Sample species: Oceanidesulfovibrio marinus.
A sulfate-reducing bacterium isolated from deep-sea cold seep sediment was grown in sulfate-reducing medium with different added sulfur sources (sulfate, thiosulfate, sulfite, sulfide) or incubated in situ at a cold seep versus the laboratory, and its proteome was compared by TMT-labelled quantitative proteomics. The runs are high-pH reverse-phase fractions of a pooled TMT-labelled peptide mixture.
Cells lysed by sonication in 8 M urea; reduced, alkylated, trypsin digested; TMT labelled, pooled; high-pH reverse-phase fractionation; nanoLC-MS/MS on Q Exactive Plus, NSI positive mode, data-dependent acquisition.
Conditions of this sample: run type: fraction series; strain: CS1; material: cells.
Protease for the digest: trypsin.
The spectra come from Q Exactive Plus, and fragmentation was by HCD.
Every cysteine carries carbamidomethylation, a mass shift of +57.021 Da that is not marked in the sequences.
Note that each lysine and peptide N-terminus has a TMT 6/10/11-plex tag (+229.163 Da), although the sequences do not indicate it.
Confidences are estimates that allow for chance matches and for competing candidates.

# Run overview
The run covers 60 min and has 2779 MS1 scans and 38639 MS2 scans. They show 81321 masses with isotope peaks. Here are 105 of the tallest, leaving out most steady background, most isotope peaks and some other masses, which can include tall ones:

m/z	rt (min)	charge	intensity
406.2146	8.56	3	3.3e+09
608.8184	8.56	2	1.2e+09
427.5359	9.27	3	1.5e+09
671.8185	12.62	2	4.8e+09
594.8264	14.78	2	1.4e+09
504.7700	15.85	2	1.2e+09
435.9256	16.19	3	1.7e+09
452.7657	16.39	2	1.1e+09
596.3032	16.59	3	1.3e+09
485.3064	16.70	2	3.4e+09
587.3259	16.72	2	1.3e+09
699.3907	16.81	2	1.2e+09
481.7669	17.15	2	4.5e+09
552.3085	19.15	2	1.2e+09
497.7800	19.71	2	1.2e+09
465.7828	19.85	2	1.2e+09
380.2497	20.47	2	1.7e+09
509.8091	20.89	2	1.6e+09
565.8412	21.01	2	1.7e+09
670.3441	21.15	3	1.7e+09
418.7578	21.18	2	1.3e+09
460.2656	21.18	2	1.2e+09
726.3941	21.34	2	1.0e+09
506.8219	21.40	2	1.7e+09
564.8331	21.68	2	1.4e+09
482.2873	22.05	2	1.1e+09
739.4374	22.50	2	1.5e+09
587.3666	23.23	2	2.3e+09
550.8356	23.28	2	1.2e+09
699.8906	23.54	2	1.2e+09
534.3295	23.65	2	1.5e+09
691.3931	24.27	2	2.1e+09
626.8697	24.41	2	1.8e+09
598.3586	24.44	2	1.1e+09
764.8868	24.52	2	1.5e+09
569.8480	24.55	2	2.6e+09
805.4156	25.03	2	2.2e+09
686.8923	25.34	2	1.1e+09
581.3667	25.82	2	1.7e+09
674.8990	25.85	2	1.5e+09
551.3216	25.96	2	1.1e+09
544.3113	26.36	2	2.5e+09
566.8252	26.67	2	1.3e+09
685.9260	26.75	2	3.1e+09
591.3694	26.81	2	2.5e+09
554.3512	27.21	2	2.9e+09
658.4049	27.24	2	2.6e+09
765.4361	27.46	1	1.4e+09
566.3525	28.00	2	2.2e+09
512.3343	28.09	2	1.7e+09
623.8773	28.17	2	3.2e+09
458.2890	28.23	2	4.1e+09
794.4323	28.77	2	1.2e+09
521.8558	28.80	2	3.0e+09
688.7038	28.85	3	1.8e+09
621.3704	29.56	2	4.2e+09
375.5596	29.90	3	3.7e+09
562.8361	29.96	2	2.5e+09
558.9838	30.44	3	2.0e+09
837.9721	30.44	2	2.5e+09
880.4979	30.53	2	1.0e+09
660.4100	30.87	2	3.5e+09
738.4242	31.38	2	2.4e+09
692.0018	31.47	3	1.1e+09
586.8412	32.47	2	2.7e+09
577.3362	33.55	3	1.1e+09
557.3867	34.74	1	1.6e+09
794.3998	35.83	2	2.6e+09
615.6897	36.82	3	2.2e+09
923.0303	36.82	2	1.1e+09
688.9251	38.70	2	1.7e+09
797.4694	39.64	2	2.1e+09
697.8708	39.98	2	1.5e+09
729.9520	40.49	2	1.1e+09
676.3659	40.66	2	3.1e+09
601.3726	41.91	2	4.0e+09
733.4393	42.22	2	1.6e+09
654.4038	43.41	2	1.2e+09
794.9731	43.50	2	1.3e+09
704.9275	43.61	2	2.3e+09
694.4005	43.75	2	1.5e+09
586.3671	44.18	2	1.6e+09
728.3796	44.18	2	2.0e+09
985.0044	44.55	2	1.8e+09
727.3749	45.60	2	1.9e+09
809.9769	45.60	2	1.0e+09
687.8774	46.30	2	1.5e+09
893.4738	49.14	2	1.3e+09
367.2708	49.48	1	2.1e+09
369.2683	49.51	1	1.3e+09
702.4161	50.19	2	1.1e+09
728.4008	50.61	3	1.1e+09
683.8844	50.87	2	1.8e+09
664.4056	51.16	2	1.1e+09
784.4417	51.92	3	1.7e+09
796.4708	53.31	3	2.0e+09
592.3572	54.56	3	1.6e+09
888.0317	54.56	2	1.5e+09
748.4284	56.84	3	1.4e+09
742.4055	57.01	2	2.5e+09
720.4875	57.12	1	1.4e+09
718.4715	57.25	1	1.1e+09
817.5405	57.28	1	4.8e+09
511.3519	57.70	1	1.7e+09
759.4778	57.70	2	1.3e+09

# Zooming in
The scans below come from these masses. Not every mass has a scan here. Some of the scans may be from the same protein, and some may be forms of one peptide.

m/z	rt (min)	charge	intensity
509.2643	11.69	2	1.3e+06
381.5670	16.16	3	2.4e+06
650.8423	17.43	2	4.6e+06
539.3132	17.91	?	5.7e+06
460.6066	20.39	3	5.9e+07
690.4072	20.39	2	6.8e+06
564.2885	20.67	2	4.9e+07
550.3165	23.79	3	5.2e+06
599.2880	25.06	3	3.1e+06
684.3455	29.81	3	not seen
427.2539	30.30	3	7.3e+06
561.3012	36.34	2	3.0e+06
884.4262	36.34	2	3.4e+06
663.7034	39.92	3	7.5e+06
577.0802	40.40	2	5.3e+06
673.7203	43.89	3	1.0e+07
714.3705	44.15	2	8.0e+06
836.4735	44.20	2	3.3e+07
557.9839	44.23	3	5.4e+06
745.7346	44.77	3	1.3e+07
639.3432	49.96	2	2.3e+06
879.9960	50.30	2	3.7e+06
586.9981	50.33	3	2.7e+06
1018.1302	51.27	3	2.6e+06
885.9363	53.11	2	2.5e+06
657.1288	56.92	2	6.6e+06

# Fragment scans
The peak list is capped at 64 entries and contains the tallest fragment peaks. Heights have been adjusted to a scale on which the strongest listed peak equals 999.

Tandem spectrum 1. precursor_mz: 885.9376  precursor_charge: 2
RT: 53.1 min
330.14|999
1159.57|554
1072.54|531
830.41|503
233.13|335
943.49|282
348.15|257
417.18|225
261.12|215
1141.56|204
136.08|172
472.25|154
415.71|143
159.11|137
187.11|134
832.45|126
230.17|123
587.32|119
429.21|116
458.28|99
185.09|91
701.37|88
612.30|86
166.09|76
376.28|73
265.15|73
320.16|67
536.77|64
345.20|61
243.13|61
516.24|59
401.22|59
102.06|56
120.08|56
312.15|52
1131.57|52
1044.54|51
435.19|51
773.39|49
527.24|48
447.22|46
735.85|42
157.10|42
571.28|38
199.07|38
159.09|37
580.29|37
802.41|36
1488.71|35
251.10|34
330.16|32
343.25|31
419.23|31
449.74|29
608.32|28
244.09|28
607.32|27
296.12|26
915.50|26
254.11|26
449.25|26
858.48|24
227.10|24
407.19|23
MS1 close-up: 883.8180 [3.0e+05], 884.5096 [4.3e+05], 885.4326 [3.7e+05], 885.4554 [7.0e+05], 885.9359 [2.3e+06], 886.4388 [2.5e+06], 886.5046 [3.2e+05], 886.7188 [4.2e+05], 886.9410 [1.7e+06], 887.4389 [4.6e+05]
Best hit: DIENELESPYSVF
How sure: firm, 99%
Source protein: Phosphate uptake regulator PhoU (DQK91_12530, A0A6P1ZI39)
Matched peaks: 102.06 = imm E; 120.08 = imm F; 136.08 = imm Y; 166.09 = y1; 230.17 = intact tag; 265.15 = y2; 330.14 = int. SPY-H2O; 345.20 = b1; 348.15 = int. SPY; 435.19 = int. SPYS; 447.22 = int. PYSV; 458.28 = b2; 587.32 = b3; 612.30 = y5; 701.37 = b4; 802.41 = a5; 830.41 = b5; 915.50 = a6; 943.49 = b6; 1044.54 = a7; 1072.54 = b7; 1131.57 = a8; 1141.56 = b8-H2O; 1159.57 = b8; 1488.71 = b11-H2O

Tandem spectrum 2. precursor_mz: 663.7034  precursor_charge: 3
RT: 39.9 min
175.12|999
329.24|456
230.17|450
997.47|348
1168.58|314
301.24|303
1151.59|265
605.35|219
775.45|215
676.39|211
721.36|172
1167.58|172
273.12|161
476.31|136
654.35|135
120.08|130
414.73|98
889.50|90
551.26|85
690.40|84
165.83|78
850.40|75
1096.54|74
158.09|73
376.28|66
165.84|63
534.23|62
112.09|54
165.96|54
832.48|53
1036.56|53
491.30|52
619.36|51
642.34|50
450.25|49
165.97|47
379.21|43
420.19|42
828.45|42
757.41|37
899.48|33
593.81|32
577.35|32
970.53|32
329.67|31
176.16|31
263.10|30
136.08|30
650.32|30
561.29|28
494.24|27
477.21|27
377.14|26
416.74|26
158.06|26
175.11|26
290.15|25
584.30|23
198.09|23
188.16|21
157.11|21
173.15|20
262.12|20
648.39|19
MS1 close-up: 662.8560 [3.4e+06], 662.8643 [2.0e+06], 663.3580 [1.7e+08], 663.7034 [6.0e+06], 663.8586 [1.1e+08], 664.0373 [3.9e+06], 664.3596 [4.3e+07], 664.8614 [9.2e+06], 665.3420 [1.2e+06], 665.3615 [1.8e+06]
Best hit: AMEPVAAAQSLAQDK as its M+1 isotope
How sure: good, 90%
Source protein: HD domain-containing protein (DQK91_01955, A0A6P1ZQ63)
Matched peaks: 230.17 = intact tag; 376.28 = y1; 491.30 = y2; 561.29 = b3; 619.36 = y3; 690.40 = y4; 757.41 = b5; 828.45 = b6; 899.48 = b7; 970.53 = b8; 1168.58 = b10-NH3

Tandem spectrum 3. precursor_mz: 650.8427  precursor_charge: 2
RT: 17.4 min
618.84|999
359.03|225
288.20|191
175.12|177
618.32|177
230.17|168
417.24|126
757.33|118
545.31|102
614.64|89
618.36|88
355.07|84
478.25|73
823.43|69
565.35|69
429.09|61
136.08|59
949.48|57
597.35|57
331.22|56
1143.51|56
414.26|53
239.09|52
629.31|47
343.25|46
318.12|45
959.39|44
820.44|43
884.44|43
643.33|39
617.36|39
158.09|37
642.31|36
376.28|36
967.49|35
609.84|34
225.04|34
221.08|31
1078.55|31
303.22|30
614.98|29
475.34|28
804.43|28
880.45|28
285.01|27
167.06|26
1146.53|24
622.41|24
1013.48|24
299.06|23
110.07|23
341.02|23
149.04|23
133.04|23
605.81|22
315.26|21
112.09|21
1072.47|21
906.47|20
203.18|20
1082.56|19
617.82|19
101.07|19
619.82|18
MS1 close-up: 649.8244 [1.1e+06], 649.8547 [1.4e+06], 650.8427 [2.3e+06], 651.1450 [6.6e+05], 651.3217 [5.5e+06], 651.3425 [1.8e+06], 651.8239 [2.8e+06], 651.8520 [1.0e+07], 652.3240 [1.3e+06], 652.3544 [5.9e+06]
Best hit: TM(ox)PPPDELR
How sure: firm, 99%
Source protein: Bifunctional cobalt-precorrin-7 (C(5))-methyltransferase/cobalt-precorrin-6B (C(15))-methyltransferase (cbiE, A0A6P1ZIG4)
Matched peaks: 112.09 = imm R-NH3; 158.09 = y1-NH3; 175.12 = y1; 230.17 = intact tag; 288.20 = y2; 303.22 = a1; 331.22 = b1; 414.26 = b2-CH4SO; 417.24 = y3; 478.25 = b2; 618.84 = precursor-CH4SO²⁺; 820.44 = b6-CH4SO; 823.43 = y7; 884.44 = b6; 906.47 = y8-CH4SO; 949.48 = b7-CH4SO; 1013.48 = b7
Further peaks fit a co-eluting peptide: LSDTGTYCR (2+, m/z 651.32): 545.31 = b3; 757.33 = y6; 804.43 = b6; 959.39 = y8; 967.49 = b7

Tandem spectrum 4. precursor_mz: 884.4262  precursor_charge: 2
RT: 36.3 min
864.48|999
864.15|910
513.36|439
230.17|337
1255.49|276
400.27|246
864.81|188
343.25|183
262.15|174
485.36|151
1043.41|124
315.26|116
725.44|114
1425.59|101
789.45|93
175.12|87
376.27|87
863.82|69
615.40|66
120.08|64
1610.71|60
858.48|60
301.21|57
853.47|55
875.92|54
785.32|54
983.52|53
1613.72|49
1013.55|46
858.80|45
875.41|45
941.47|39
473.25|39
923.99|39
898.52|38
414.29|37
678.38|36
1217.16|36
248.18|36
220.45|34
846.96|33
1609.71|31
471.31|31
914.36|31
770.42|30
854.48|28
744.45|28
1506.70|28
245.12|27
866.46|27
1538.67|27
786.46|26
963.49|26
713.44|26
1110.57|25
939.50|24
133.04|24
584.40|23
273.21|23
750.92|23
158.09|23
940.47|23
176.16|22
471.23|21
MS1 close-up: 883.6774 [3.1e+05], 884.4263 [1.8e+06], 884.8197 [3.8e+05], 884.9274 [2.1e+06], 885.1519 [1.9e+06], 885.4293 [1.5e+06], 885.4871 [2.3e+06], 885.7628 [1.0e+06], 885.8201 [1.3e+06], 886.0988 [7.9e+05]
Best hit: IGIPDEEFSCESR
How sure: firm, 99%
Source protein: Bifunctional cobalt-precorrin-7 (C(5))-methyltransferase/cobalt-precorrin-6B (C(15))-methyltransferase (cbiE, A0A6P1ZIG4)
Matched peaks: 120.08 = imm F; 133.04 = imm C(cam); 158.09 = y1-NH3; 175.12 = y1; 230.17 = intact tag; 245.12 = y2-NH3; 262.15 = y2; 315.26 = a1; 343.25 = b1; 400.27 = b2; 485.36 = a3; 513.36 = b3; 725.44 = b5; 785.32 = y6; 854.48 = b6; 875.41 = precursor-H2O²⁺; 875.92 = precursor-NH3²⁺; 914.36 = y7; 983.52 = b7; 1043.41 = y8; 1255.49 = y10; 1425.59 = y12; 1506.70 = b11

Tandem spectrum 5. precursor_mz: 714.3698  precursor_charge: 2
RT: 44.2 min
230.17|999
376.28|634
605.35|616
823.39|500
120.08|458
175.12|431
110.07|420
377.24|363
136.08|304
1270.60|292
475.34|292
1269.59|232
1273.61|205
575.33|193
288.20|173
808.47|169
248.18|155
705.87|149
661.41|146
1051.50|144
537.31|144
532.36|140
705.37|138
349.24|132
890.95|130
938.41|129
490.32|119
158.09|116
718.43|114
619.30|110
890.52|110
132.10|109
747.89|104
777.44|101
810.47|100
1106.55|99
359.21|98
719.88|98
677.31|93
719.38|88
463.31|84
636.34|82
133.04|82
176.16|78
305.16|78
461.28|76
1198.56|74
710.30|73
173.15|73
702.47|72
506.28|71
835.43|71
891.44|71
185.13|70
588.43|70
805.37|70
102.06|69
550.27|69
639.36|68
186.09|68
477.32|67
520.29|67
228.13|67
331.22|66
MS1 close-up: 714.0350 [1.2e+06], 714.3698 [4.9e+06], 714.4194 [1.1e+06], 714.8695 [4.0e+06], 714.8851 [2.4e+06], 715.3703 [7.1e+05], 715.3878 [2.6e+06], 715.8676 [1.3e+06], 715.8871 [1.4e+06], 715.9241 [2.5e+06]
Best hit: FLDICGGNFR
How sure: firm, 99%
Source protein: Pre-heme d1 synthase (ahbC, A0A6P1ZKS9)
Matched peaks: 120.08 = imm F; 133.04 = imm C(cam); 158.09 = y1-NH3; 175.12 = y1; 230.17 = intact tag; 305.16 = y2-NH3; 349.24 = a1; 377.24 = b1; 490.32 = b2; 550.27 = y5; 605.35 = b3; 705.37 = precursor-H2O²⁺; 705.87 = precursor-H2O²⁺ 13C; 710.30 = y6; 718.43 = b4; 823.39 = y7; 938.41 = y8; 1051.50 = y9; 1106.55 = b8

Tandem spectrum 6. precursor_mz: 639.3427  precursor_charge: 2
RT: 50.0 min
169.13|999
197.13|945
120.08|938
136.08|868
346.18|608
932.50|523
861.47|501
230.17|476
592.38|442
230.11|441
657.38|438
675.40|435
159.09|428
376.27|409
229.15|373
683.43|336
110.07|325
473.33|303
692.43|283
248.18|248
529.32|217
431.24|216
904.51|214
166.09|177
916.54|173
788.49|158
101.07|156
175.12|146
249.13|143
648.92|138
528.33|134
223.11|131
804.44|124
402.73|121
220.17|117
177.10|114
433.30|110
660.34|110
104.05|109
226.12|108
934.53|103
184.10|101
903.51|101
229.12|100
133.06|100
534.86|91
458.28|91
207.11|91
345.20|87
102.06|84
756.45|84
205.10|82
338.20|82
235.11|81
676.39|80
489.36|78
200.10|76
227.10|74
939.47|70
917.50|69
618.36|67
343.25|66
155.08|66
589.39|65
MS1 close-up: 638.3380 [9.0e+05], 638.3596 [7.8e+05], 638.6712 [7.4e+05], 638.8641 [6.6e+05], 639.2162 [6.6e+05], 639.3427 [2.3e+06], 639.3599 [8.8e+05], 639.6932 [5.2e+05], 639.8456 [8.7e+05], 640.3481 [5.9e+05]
Best hit: DLAQFGAPVM
How sure: firm, 99%
Source protein: Pre-heme d1 synthase (ahbC, A0A6P1ZKS9)
Matched peaks: 101.07 = imm Q; 104.05 = imm M; 120.08 = imm F; 226.12 = int. GAP; 230.17 = intact tag; 249.13 = y2; 345.20 = b1; 346.18 = y3; 458.28 = b2; 529.32 = b3; 657.38 = b4; 804.44 = b5; 861.47 = b6; 904.51 = a7; 932.50 = b7

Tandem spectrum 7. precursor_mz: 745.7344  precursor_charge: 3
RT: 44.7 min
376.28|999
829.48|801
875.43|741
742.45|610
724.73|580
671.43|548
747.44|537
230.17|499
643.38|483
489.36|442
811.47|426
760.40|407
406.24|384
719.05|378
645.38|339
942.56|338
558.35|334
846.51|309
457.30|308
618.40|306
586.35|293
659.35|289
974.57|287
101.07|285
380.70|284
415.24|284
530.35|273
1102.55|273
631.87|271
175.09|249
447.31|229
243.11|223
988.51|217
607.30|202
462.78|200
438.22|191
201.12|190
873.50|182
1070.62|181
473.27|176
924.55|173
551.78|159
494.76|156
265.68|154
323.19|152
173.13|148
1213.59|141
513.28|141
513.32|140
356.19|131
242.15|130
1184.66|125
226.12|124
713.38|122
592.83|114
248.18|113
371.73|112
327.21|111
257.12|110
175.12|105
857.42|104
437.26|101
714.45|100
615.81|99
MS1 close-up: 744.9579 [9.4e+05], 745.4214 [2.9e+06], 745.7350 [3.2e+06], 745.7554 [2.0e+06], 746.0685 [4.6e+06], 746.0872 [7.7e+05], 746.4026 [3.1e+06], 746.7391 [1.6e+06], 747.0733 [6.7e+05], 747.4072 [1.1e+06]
Best hit: no peptide assigned

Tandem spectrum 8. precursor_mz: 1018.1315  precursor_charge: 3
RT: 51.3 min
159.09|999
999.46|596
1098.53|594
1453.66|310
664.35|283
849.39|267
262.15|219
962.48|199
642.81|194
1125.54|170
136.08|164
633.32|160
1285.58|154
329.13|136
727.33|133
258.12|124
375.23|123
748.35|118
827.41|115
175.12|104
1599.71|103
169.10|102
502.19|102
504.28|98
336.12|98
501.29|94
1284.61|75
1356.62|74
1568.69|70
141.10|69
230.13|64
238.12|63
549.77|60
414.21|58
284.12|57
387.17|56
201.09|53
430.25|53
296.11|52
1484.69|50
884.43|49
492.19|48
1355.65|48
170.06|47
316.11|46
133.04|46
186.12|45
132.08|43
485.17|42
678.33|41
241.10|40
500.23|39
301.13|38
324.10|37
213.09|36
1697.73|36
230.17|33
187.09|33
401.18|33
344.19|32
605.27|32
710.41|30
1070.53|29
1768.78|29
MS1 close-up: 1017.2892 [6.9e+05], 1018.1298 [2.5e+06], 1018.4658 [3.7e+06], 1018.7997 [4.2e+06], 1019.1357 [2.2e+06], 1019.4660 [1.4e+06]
Best hit: AEAYYGDVWAEDPACYLTDEEISR
How sure: firm, 99%
Source protein: Pre-heme d1 synthase (ahbC, A0A6P1ZKS9)
Matched peaks: 133.04 = imm C(cam); 136.08 = imm Y; 141.10 = int. PA-CO; 159.09 = imm W; 169.10 = int. PA; 175.12 = y1; 201.09 = int. EA; 213.09 = int. DP; 230.13 = int. WA-CO; 230.17 = intact tag; 258.12 = int. WA; 262.15 = y2; 284.12 = int. DPA; 296.11 = int. CY-CO; 316.11 = int. AED; 324.10 = int. CY; 329.13 = int. PAC; 336.12 = int. YGD; 375.23 = y3; 387.17 = int. WAE; 401.18 = int. DVW; 430.25 = b2; 492.19 = int. PACY; 501.29 = b3; 502.19 = int. WAED; 504.28 = y4; 605.27 = int. PACYL; 633.32 = y5; 664.35 = b4; 727.33 = y12²⁺; 748.35 = y6; 827.41 = b5; 849.39 = y7; 884.43 = b6; 962.48 = y8; 999.46 = b7; 1070.53 = a8; 1098.53 = b8; 1125.54 = y9; 1284.61 = b9; 1285.58 = y10; 1355.65 = b10; 1453.66 = y12; 1484.69 = b11; 1568.69 = y13; 1599.71 = b12; 1697.73 = y14; 1768.78 = y15

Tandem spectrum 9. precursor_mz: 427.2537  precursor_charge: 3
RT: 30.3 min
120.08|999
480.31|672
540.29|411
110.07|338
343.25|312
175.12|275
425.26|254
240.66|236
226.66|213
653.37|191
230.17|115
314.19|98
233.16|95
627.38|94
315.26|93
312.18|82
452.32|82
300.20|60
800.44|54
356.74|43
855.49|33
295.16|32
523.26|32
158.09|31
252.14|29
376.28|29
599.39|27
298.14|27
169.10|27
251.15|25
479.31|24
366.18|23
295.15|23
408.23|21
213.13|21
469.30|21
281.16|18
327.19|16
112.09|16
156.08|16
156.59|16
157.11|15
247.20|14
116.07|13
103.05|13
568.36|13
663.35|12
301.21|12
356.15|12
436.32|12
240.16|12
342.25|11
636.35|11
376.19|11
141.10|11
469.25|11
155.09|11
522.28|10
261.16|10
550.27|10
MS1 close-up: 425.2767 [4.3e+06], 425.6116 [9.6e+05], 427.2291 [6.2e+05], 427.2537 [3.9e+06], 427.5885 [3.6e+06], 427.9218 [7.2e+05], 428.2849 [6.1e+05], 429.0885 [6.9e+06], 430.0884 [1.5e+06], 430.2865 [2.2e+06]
Best hit: IHFIDLHR
How sure: firm, 99%
Source protein: Phosphate uptake regulator PhoU (DQK91_12530, A0A6P1ZI39)
Matched peaks: 110.07 = imm H; 112.09 = imm R-NH3; 120.08 = imm F; 156.59 = y2²⁺; 157.11 = y1-H2O; 158.09 = y1-NH3; 175.12 = y1; 213.13 = y3²⁺; 230.17 = intact tag; 233.16 = int. FI-CO; 240.66 = b2²⁺; 251.15 = int. LH; 261.16 = int. FI; 295.15 = y2-NH3; 312.18 = y2; 314.19 = b3²⁺; 315.26 = a1; 327.19 = y5²⁺; 343.25 = b1; 366.18 = int. DLH; 376.19 = int. FID; 408.23 = y3-NH3; 425.26 = y3; 452.32 = a2; 469.25 = y7²⁺; 480.31 = b2; 522.28 = y4-H2O; 523.26 = y4-NH3; 540.29 = y4; 599.39 = a3; 627.38 = b3; 636.35 = y5-NH3; 653.37 = y5; 800.44 = y6; 855.49 = b5

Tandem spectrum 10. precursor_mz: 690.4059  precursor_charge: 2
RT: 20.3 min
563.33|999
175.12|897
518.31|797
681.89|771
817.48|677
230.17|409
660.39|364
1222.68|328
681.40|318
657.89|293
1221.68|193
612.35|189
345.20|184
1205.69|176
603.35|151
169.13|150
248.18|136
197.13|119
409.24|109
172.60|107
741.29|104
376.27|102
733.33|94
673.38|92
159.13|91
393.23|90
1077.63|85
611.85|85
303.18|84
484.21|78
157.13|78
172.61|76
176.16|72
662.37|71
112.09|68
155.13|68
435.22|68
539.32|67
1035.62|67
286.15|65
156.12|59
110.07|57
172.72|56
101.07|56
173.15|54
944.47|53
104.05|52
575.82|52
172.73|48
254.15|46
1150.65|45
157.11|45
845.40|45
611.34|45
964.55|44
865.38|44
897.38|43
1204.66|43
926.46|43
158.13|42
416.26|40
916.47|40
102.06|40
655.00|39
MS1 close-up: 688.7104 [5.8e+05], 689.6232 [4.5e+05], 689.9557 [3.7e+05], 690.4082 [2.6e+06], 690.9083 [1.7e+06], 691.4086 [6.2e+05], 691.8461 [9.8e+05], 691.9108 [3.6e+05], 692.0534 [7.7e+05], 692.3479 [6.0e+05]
Best hit: DKDFIQR
How sure: firm, 98%
Source protein: Phosphate uptake regulator PhoU (DQK91_12530, A0A6P1ZI39)
Matched peaks: 101.07 = imm Q; 112.09 = imm R-NH3; 157.11 = y1-H2O; 175.12 = y1; 230.17 = intact tag; 286.15 = y2-NH3; 303.18 = y2; 345.20 = b1; 416.26 = y3; 518.31 = y6²⁺; 539.32 = b5²⁺; 563.33 = y4; 603.35 = b6²⁺; 681.40 = precursor-H2O²⁺; 681.89 = precursor-NH3²⁺; 817.48 = b3; 964.55 = b4; 1035.62 = y6; 1077.63 = b5; 1205.69 = b6

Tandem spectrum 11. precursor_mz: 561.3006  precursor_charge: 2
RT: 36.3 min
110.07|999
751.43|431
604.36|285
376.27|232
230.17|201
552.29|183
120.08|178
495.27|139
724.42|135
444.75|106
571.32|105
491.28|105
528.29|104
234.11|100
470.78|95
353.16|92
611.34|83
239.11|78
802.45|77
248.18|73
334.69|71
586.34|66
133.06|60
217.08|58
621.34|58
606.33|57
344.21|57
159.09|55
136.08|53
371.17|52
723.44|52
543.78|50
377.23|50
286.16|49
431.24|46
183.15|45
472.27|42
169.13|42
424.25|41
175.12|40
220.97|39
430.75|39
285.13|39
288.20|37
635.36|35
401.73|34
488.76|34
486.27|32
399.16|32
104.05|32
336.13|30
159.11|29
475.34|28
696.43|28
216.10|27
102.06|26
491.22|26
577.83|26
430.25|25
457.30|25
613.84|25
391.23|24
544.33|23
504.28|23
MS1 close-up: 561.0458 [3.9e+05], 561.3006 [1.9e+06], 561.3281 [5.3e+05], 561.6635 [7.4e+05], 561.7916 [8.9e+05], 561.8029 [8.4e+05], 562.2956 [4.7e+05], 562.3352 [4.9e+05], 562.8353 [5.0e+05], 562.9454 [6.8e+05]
Best hit: NFLFHTN
How sure: firm, 98%
Source protein: Radical SAM protein (E8L03_13095, A0ABX6NJF3)
Matched peaks: 110.07 = imm H; 120.08 = imm F; 133.06 = y1; 216.10 = y2-H2O; 217.08 = y2-NH3; 230.17 = intact tag; 234.11 = y2; 239.11 = int. HT; 285.13 = int. FH; 344.21 = b1; 353.16 = y3-H2O; 371.17 = y3; 444.75 = b5²⁺; 486.27 = b6-H2O²⁺; 495.27 = b6²⁺; 552.29 = precursor-H2O²⁺; 604.36 = b3; 723.44 = a4; 751.43 = b4

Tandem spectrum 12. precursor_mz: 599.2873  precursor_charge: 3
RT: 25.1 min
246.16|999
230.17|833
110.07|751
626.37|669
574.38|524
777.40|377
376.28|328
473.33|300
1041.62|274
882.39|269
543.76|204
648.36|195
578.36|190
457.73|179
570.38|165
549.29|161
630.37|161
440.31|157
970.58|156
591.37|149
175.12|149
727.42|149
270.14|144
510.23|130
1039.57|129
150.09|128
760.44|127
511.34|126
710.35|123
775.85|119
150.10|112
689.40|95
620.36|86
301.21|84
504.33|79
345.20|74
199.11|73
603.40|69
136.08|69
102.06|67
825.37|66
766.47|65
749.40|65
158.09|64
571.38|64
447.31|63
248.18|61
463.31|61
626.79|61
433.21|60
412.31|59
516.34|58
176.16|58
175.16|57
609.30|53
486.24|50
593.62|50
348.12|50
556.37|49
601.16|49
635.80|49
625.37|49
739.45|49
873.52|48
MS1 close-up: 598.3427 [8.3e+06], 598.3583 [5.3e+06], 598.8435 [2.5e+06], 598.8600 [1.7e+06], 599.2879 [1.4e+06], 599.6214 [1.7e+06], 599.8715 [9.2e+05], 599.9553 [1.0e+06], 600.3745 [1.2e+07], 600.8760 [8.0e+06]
Best hit: DFGVEHGDTTFDAR
How sure: firm, 99%
Source protein: Phosphate uptake regulator PhoU (DQK91_12530, A0A6P1ZI39)
Matched peaks: 102.06 = imm E; 110.07 = imm H; 158.09 = y1-NH3; 175.12 = y1; 230.17 = intact tag; 246.16 = y2; 345.20 = b1; 433.21 = int. FGVE; 457.73 = b6²⁺; 486.24 = b7²⁺; 510.23 = y9²⁺; 543.76 = b8²⁺; 549.29 = b3; 593.62 = precursor-NH3³⁺; 609.30 = y5; 620.36 = a4; 635.80 = b10-H2O²⁺; 648.36 = b4; 710.35 = y6; 749.40 = a5; 775.85 = b12²⁺; 777.40 = b5; 825.37 = y7; 882.39 = y8

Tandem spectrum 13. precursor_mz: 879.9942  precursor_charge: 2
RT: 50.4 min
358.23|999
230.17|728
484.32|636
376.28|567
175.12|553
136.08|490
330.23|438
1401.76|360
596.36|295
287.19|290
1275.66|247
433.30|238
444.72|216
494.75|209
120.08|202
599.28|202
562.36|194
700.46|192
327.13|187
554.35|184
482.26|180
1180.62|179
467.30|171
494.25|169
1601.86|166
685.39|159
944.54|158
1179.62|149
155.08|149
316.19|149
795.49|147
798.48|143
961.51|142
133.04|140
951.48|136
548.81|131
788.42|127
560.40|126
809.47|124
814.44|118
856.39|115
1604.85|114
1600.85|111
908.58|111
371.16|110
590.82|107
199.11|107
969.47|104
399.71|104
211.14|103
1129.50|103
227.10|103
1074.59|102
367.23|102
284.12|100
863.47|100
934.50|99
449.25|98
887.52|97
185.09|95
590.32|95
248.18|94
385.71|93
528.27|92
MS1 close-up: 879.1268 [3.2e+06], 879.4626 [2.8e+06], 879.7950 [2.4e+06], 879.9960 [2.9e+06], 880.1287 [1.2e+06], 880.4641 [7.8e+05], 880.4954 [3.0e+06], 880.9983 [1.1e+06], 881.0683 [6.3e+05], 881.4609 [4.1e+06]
Best hit: GAPVMLFSGGEPLVR
How sure: firm, 99%
Source protein: Pre-heme d1 synthase (ahbC, A0A6P1ZKS9)
Matched peaks: 120.08 = imm F; 175.12 = y1; 230.17 = intact tag; 284.12 = int. GEP; 287.19 = b1; 330.23 = a2; 358.23 = b2; 467.30 = y4-NH3; 484.32 = y4; 554.35 = b4; 685.39 = b5; 798.48 = b6; 814.44 = y8; 961.51 = y9; 1074.59 = y10; 1275.66 = b11; 1401.76 = y13

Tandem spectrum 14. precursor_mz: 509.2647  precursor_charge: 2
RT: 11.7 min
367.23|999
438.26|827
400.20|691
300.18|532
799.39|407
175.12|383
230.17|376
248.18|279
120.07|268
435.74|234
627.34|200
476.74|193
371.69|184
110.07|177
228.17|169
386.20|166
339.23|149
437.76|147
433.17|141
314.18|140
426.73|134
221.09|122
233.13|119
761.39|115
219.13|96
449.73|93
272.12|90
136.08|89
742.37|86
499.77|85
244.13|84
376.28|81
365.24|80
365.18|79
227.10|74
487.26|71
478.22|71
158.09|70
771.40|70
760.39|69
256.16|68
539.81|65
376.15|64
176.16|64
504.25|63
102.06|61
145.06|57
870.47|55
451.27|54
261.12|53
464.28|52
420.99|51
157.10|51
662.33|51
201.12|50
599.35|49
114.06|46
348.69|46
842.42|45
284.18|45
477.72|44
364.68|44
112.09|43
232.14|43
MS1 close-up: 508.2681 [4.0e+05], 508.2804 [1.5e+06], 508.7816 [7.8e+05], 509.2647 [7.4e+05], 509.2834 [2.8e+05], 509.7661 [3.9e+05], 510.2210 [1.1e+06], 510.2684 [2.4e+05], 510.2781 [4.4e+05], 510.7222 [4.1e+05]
Best hit: unidentified

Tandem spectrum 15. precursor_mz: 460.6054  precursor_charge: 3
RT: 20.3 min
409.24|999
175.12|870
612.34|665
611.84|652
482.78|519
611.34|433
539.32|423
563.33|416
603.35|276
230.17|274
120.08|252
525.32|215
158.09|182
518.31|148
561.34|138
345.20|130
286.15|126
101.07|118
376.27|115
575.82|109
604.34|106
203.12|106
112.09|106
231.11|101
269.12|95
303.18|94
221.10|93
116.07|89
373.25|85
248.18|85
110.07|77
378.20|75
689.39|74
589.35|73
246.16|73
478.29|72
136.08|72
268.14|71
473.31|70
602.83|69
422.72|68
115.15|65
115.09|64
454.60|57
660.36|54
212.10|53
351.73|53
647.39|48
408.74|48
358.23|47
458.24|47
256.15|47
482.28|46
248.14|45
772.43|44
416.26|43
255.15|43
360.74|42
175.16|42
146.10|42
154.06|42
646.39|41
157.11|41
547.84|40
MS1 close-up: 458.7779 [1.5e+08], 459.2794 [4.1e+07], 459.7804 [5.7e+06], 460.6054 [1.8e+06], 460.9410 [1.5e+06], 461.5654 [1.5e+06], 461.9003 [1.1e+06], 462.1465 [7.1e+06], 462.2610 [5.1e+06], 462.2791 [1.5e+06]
The same neutral mass as scan 10, at another charge and at about the same time. The peaks in common include scan 10's b1, b5²⁺, b6²⁺, y1, y2, y3, y4 and y6²⁺.
Best hit: DKDFIQR
How sure: firm, 99%
Source protein: Phosphate uptake regulator PhoU (DQK91_12530, A0A6P1ZI39)
Matched peaks: 101.07 = imm Q; 112.09 = imm R-NH3; 120.08 = imm F; 157.11 = y1-H2O; 158.09 = y1-NH3; 175.12 = y1; 230.17 = intact tag; 286.15 = y2-NH3; 303.18 = y2; 345.20 = b1; 351.73 = b2²⁺; 409.24 = b3²⁺; 416.26 = y3; 454.60 = precursor-H2O³⁺; 482.78 = b4²⁺; 518.31 = y6²⁺; 539.32 = b5²⁺; 563.33 = y4; 603.35 = b6²⁺

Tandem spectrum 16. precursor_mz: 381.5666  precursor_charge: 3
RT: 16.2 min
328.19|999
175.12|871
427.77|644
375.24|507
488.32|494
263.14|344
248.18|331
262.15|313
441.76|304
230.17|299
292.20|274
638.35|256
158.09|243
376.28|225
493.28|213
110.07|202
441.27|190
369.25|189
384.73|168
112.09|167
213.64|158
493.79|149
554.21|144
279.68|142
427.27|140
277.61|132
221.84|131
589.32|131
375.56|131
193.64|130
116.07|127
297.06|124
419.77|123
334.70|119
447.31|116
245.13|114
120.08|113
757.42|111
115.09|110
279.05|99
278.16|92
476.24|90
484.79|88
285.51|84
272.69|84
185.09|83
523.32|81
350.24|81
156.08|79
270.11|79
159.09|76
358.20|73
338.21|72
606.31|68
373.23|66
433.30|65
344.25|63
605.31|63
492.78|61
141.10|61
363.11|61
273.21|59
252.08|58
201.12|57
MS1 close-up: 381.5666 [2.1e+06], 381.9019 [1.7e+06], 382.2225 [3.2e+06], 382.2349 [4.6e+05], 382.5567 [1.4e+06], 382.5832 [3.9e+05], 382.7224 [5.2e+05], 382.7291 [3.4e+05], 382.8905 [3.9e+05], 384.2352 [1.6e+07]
Best hit: RPGDLISR
How sure: firm, 99%
Source protein: diguanylate cyclase (E8L03_14720, A0ABX6NIZ2)
Matched peaks: 112.09 = imm R-NH3; 158.09 = y1-NH3; 175.12 = y1; 193.64 = b1²⁺; 201.12 = int. IS; 230.17 = intact tag; 245.13 = y2-NH3; 262.15 = y2; 270.11 = int. PGD; 328.19 = b4²⁺; 375.24 = y3; 375.56 = precursor-H2O³⁺; 384.73 = b5²⁺; 441.27 = b6²⁺; 484.79 = b7²⁺; 488.32 = y4; 523.32 = b3-NH3; 638.35 = b4-NH3; 757.42 = y7

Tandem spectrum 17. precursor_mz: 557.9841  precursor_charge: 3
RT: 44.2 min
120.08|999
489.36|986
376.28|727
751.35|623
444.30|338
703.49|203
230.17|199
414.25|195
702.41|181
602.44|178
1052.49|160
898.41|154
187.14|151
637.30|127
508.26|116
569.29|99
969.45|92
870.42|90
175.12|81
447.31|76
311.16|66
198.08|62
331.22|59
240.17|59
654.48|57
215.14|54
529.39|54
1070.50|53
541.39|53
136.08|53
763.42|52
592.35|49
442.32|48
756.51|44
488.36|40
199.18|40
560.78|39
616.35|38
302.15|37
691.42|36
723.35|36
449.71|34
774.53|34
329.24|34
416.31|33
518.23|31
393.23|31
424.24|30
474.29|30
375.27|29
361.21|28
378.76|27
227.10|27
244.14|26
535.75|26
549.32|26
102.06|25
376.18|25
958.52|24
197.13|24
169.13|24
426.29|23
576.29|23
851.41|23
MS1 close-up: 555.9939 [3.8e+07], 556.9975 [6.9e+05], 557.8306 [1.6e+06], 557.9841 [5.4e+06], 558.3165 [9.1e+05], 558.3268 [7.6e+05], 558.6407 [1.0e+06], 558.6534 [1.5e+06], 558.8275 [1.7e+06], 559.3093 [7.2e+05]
Best hit: YDENFATIIK
How sure: firm, 99%
Source protein: HD domain-containing protein (DQK91_01955, A0A6P1ZQ63)
Matched peaks: 102.06 = imm E; 120.08 = imm F; 136.08 = imm Y; 187.14 = int. TI-CO; 197.13 = int. TI-H2O; 215.14 = int. TI; 230.17 = intact tag; 376.28 = y1; 378.76 = y5-H2O²⁺; 393.23 = b1; 489.36 = y2; 508.26 = b2; 602.44 = y3; 637.30 = b3; 703.49 = y4; 723.35 = a4; 751.35 = b4; 756.51 = y5-H2O; 774.53 = y5; 870.42 = a5; 898.41 = b5; 969.45 = b6; 1052.49 = b7-H2O; 1070.50 = b7

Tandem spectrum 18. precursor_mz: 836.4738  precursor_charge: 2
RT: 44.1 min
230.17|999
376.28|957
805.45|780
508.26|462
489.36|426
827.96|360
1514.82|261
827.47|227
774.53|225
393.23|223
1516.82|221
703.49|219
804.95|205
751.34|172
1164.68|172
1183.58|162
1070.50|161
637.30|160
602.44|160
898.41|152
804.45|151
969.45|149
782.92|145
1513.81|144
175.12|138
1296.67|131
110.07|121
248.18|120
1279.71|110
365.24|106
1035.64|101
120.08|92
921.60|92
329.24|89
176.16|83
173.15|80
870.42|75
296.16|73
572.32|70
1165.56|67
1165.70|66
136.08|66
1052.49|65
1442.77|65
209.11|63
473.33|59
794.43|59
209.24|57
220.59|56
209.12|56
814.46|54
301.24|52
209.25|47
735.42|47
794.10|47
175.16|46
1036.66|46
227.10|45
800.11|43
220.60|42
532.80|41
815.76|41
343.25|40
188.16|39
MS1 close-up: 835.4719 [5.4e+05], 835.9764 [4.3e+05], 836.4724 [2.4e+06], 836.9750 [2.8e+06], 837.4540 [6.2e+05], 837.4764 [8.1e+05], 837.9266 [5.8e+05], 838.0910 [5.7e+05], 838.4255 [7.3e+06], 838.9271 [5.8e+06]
The same neutral mass as scan 17, in a different charge state and at about the same time. Shared peaks include that scan's b5, b6, b7, y1, y2, y3, y4 and y5.
Best hit: YDENFATIIK
How sure: firm, 99%
Source protein: HD domain-containing protein (DQK91_01955, A0A6P1ZQ63)
Matched peaks: 120.08 = imm F; 136.08 = imm Y; 230.17 = intact tag; 365.24 = a1; 376.28 = y1; 393.23 = b1; 489.36 = y2; 508.26 = b2; 602.44 = y3; 637.30 = b3; 703.49 = y4; 751.34 = b4; 774.53 = y5; 827.47 = precursor-H2O²⁺; 827.96 = precursor-NH3²⁺; 870.42 = a5; 898.41 = b5; 921.60 = y6; 969.45 = b6; 1035.64 = y7; 1052.49 = b7-H2O; 1070.50 = b7; 1164.68 = y8; 1183.58 = b8; 1279.71 = y9; 1296.67 = b9

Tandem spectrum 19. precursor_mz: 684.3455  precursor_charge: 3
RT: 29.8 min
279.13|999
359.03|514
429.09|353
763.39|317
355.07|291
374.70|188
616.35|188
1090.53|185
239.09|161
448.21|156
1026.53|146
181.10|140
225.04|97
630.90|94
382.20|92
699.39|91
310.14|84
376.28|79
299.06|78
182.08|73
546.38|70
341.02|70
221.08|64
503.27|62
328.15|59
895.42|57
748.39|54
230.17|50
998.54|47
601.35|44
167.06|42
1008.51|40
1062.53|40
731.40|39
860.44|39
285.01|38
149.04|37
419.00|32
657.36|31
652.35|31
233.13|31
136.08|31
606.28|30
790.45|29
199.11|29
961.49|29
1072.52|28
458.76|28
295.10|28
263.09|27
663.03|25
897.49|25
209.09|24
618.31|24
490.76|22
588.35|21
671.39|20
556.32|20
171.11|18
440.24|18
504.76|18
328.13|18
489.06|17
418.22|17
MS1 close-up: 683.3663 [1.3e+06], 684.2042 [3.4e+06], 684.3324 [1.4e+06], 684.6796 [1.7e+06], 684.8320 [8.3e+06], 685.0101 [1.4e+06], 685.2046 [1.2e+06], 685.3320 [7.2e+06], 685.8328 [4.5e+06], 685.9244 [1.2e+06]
Best hit: AMEGIENCQNEGLK
How sure: good, 90%
Source protein: Pre-heme d1 synthase (ahbC, A0A6P1ZKS9)
Matched peaks: 230.17 = intact tag; 376.28 = y1; 546.38 = y3; 618.31 = b4; 731.40 = b5; 860.44 = b6

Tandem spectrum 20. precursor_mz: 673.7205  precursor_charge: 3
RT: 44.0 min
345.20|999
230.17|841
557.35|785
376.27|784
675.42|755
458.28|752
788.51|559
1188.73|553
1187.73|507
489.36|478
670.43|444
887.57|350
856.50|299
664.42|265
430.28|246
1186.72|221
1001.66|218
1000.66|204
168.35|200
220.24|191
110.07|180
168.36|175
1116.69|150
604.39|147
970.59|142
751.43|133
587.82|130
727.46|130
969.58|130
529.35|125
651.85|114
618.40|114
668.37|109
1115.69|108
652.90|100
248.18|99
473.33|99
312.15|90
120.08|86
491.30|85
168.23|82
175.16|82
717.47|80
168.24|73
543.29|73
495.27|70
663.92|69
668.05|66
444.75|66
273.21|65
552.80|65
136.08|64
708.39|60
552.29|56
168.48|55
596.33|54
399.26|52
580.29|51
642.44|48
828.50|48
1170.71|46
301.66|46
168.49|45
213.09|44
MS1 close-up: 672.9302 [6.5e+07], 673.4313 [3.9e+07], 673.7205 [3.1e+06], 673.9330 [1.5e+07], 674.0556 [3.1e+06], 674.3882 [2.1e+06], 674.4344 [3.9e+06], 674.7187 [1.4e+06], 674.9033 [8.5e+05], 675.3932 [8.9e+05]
Against scan 11, this peptide measures about 897.55 Da heavier. Recurring here: that scan's b4, b5²⁺ and b6²⁺.
Best hit: NFLFHTNAQLLDK
How sure: firm, 99%
Source protein: Radical SAM protein (E8L03_13095, A0ABX6NJF3)
Matched peaks: 110.07 = imm H; 120.08 = imm F; 230.17 = intact tag; 376.27 = y1; 444.75 = b5²⁺; 491.30 = y2; 495.27 = b6²⁺; 543.29 = b7-H2O²⁺; 552.29 = b7²⁺; 552.80 = b7²⁺ 13C; 587.82 = b8²⁺; 604.39 = y3; 651.85 = b9²⁺; 668.05 = precursor-NH3³⁺; 708.39 = b10²⁺; 717.47 = y4; 751.43 = b4; 828.50 = y5-NH3
Further peaks fit a co-eluting peptide: DIVLGELK (2+, m/z 672.93): 458.28 = b2; 489.36 = y2; 557.35 = b3; 618.40 = y3; 670.43 = b4; 675.42 = y4; 727.46 = b5; 788.51 = y5; 856.50 = b6; 887.57 = y6; 969.58 = b7; 1000.66 = y7

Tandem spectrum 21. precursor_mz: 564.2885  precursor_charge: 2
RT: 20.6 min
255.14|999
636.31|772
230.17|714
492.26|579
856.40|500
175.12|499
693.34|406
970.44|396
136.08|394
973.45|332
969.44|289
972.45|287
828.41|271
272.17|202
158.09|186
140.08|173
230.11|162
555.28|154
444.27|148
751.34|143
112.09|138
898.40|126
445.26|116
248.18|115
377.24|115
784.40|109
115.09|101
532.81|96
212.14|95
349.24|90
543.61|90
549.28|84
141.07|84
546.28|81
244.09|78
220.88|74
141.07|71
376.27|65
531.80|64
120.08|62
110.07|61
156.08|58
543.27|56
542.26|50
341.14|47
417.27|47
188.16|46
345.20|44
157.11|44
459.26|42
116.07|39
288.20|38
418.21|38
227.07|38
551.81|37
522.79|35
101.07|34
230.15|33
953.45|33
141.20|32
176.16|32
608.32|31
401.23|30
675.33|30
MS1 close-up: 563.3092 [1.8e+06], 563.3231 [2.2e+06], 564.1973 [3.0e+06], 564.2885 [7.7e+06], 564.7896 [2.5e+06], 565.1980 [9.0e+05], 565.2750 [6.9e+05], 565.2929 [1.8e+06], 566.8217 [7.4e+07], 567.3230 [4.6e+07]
Best hit: FDGSGYPR
How sure: firm, 98%
Source protein: HD domain-containing protein (DQK91_01955, A0A6P1ZQ63)
Matched peaks: 112.09 = imm R-NH3; 120.08 = imm F; 136.08 = imm Y; 157.11 = y1-H2O; 158.09 = y1-NH3; 175.12 = y1; 230.17 = intact tag; 255.14 = y2-NH3; 272.17 = y2; 349.24 = a1; 377.24 = b1; 418.21 = y3-NH3; 492.26 = b2; 549.28 = b3; 555.28 = precursor-H2O²⁺; 675.33 = b5-H2O; 693.34 = b5; 751.34 = y7; 828.41 = a6; 856.40 = b6; 953.45 = b7

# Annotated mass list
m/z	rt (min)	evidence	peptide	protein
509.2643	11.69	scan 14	unassigned	-
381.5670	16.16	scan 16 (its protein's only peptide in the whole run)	RPGDLISR	diguanylate cyclase (A0ABX6NIZ2) (rests on one peptide)
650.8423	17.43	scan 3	TM(ox)PPPDELR	cbiE
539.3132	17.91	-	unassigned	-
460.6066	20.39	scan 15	DKDFIQR	Phosphate uptake regulator PhoU (A0A6P1ZI39)
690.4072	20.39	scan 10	DKDFIQR	Phosphate uptake regulator PhoU (A0A6P1ZI39)
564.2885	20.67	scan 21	FDGSGYPR	HD domain-containing protein (A0A6P1ZQ63)
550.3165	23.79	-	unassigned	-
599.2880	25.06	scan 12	DFGVEHGDTTFDAR	Phosphate uptake regulator PhoU (A0A6P1ZI39)
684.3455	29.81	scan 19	AMEGIENCQNEGLK	ahbC
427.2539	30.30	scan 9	IHFIDLHR	Phosphate uptake regulator PhoU (A0A6P1ZI39)
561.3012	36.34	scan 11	NFLFHTN	Radical SAM protein (A0ABX6NJF3)
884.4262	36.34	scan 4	IGIPDEEFSCESR	cbiE
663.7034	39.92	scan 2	AMEPVAAAQSLAQDK as its M+1 isotope	HD domain-containing protein (A0A6P1ZQ63)
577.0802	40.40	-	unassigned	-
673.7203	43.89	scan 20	NFLFHTNAQLLDK	Radical SAM protein (A0ABX6NJF3)
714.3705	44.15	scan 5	FLDICGGNFR	ahbC
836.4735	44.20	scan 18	YDENFATIIK	HD domain-containing protein (A0A6P1ZQ63)
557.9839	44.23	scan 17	YDENFATIIK	HD domain-containing protein (A0A6P1ZQ63)
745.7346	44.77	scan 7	unassigned	-
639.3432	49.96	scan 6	DLAQFGAPVM	ahbC
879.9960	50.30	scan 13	GAPVMLFSGGEPLVR	ahbC
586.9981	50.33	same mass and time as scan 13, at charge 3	GAPVMLFSGGEPLVR	ahbC
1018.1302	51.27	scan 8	AEAYYGDVWAEDPACYLTDEEISR	ahbC
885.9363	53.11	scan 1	DIENELESPYSVF	Phosphate uptake regulator PhoU (A0A6P1ZI39)
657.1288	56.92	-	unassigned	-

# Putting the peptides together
- Scans 1, 9, 10, 12 and 15: 4 peptides of Phosphate uptake regulator PhoU (DQK91_12530, A0A6P1ZI39). These scans cover residues 111-117, 417-429, 448-455 and 499-512 of its 568 residues.
- Scans 2, 17, 18 and 21: 3 peptides of HD domain-containing protein (DQK91_01955, A0A6P1ZQ63). These scans cover residues 259-266, 298-312 and 314-323 of its 331 residues.
- Scans 3 and 4: 2 peptides of Bifunctional cobalt-precorrin-7 (C(5))-methyltransferase/cobalt-precorrin-6B (C(15))-methyltransferase (cbiE, A0A6P1ZIG4). These scans cover residues 251-272 of its 447 residues.
- Scans 5, 6, 8, 13 and 19: 5 peptides of Pre-heme d1 synthase (ahbC, A0A6P1ZKS9). These scans cover residues 81-100, 166-179, 358-367 and 370-393 of its 395 residues.
- Scans 11 and 20: 2 peptides of Radical SAM protein (E8L03_13095, A0ABX6NJF3). These scans cover residues 211-223 of its 493 residues.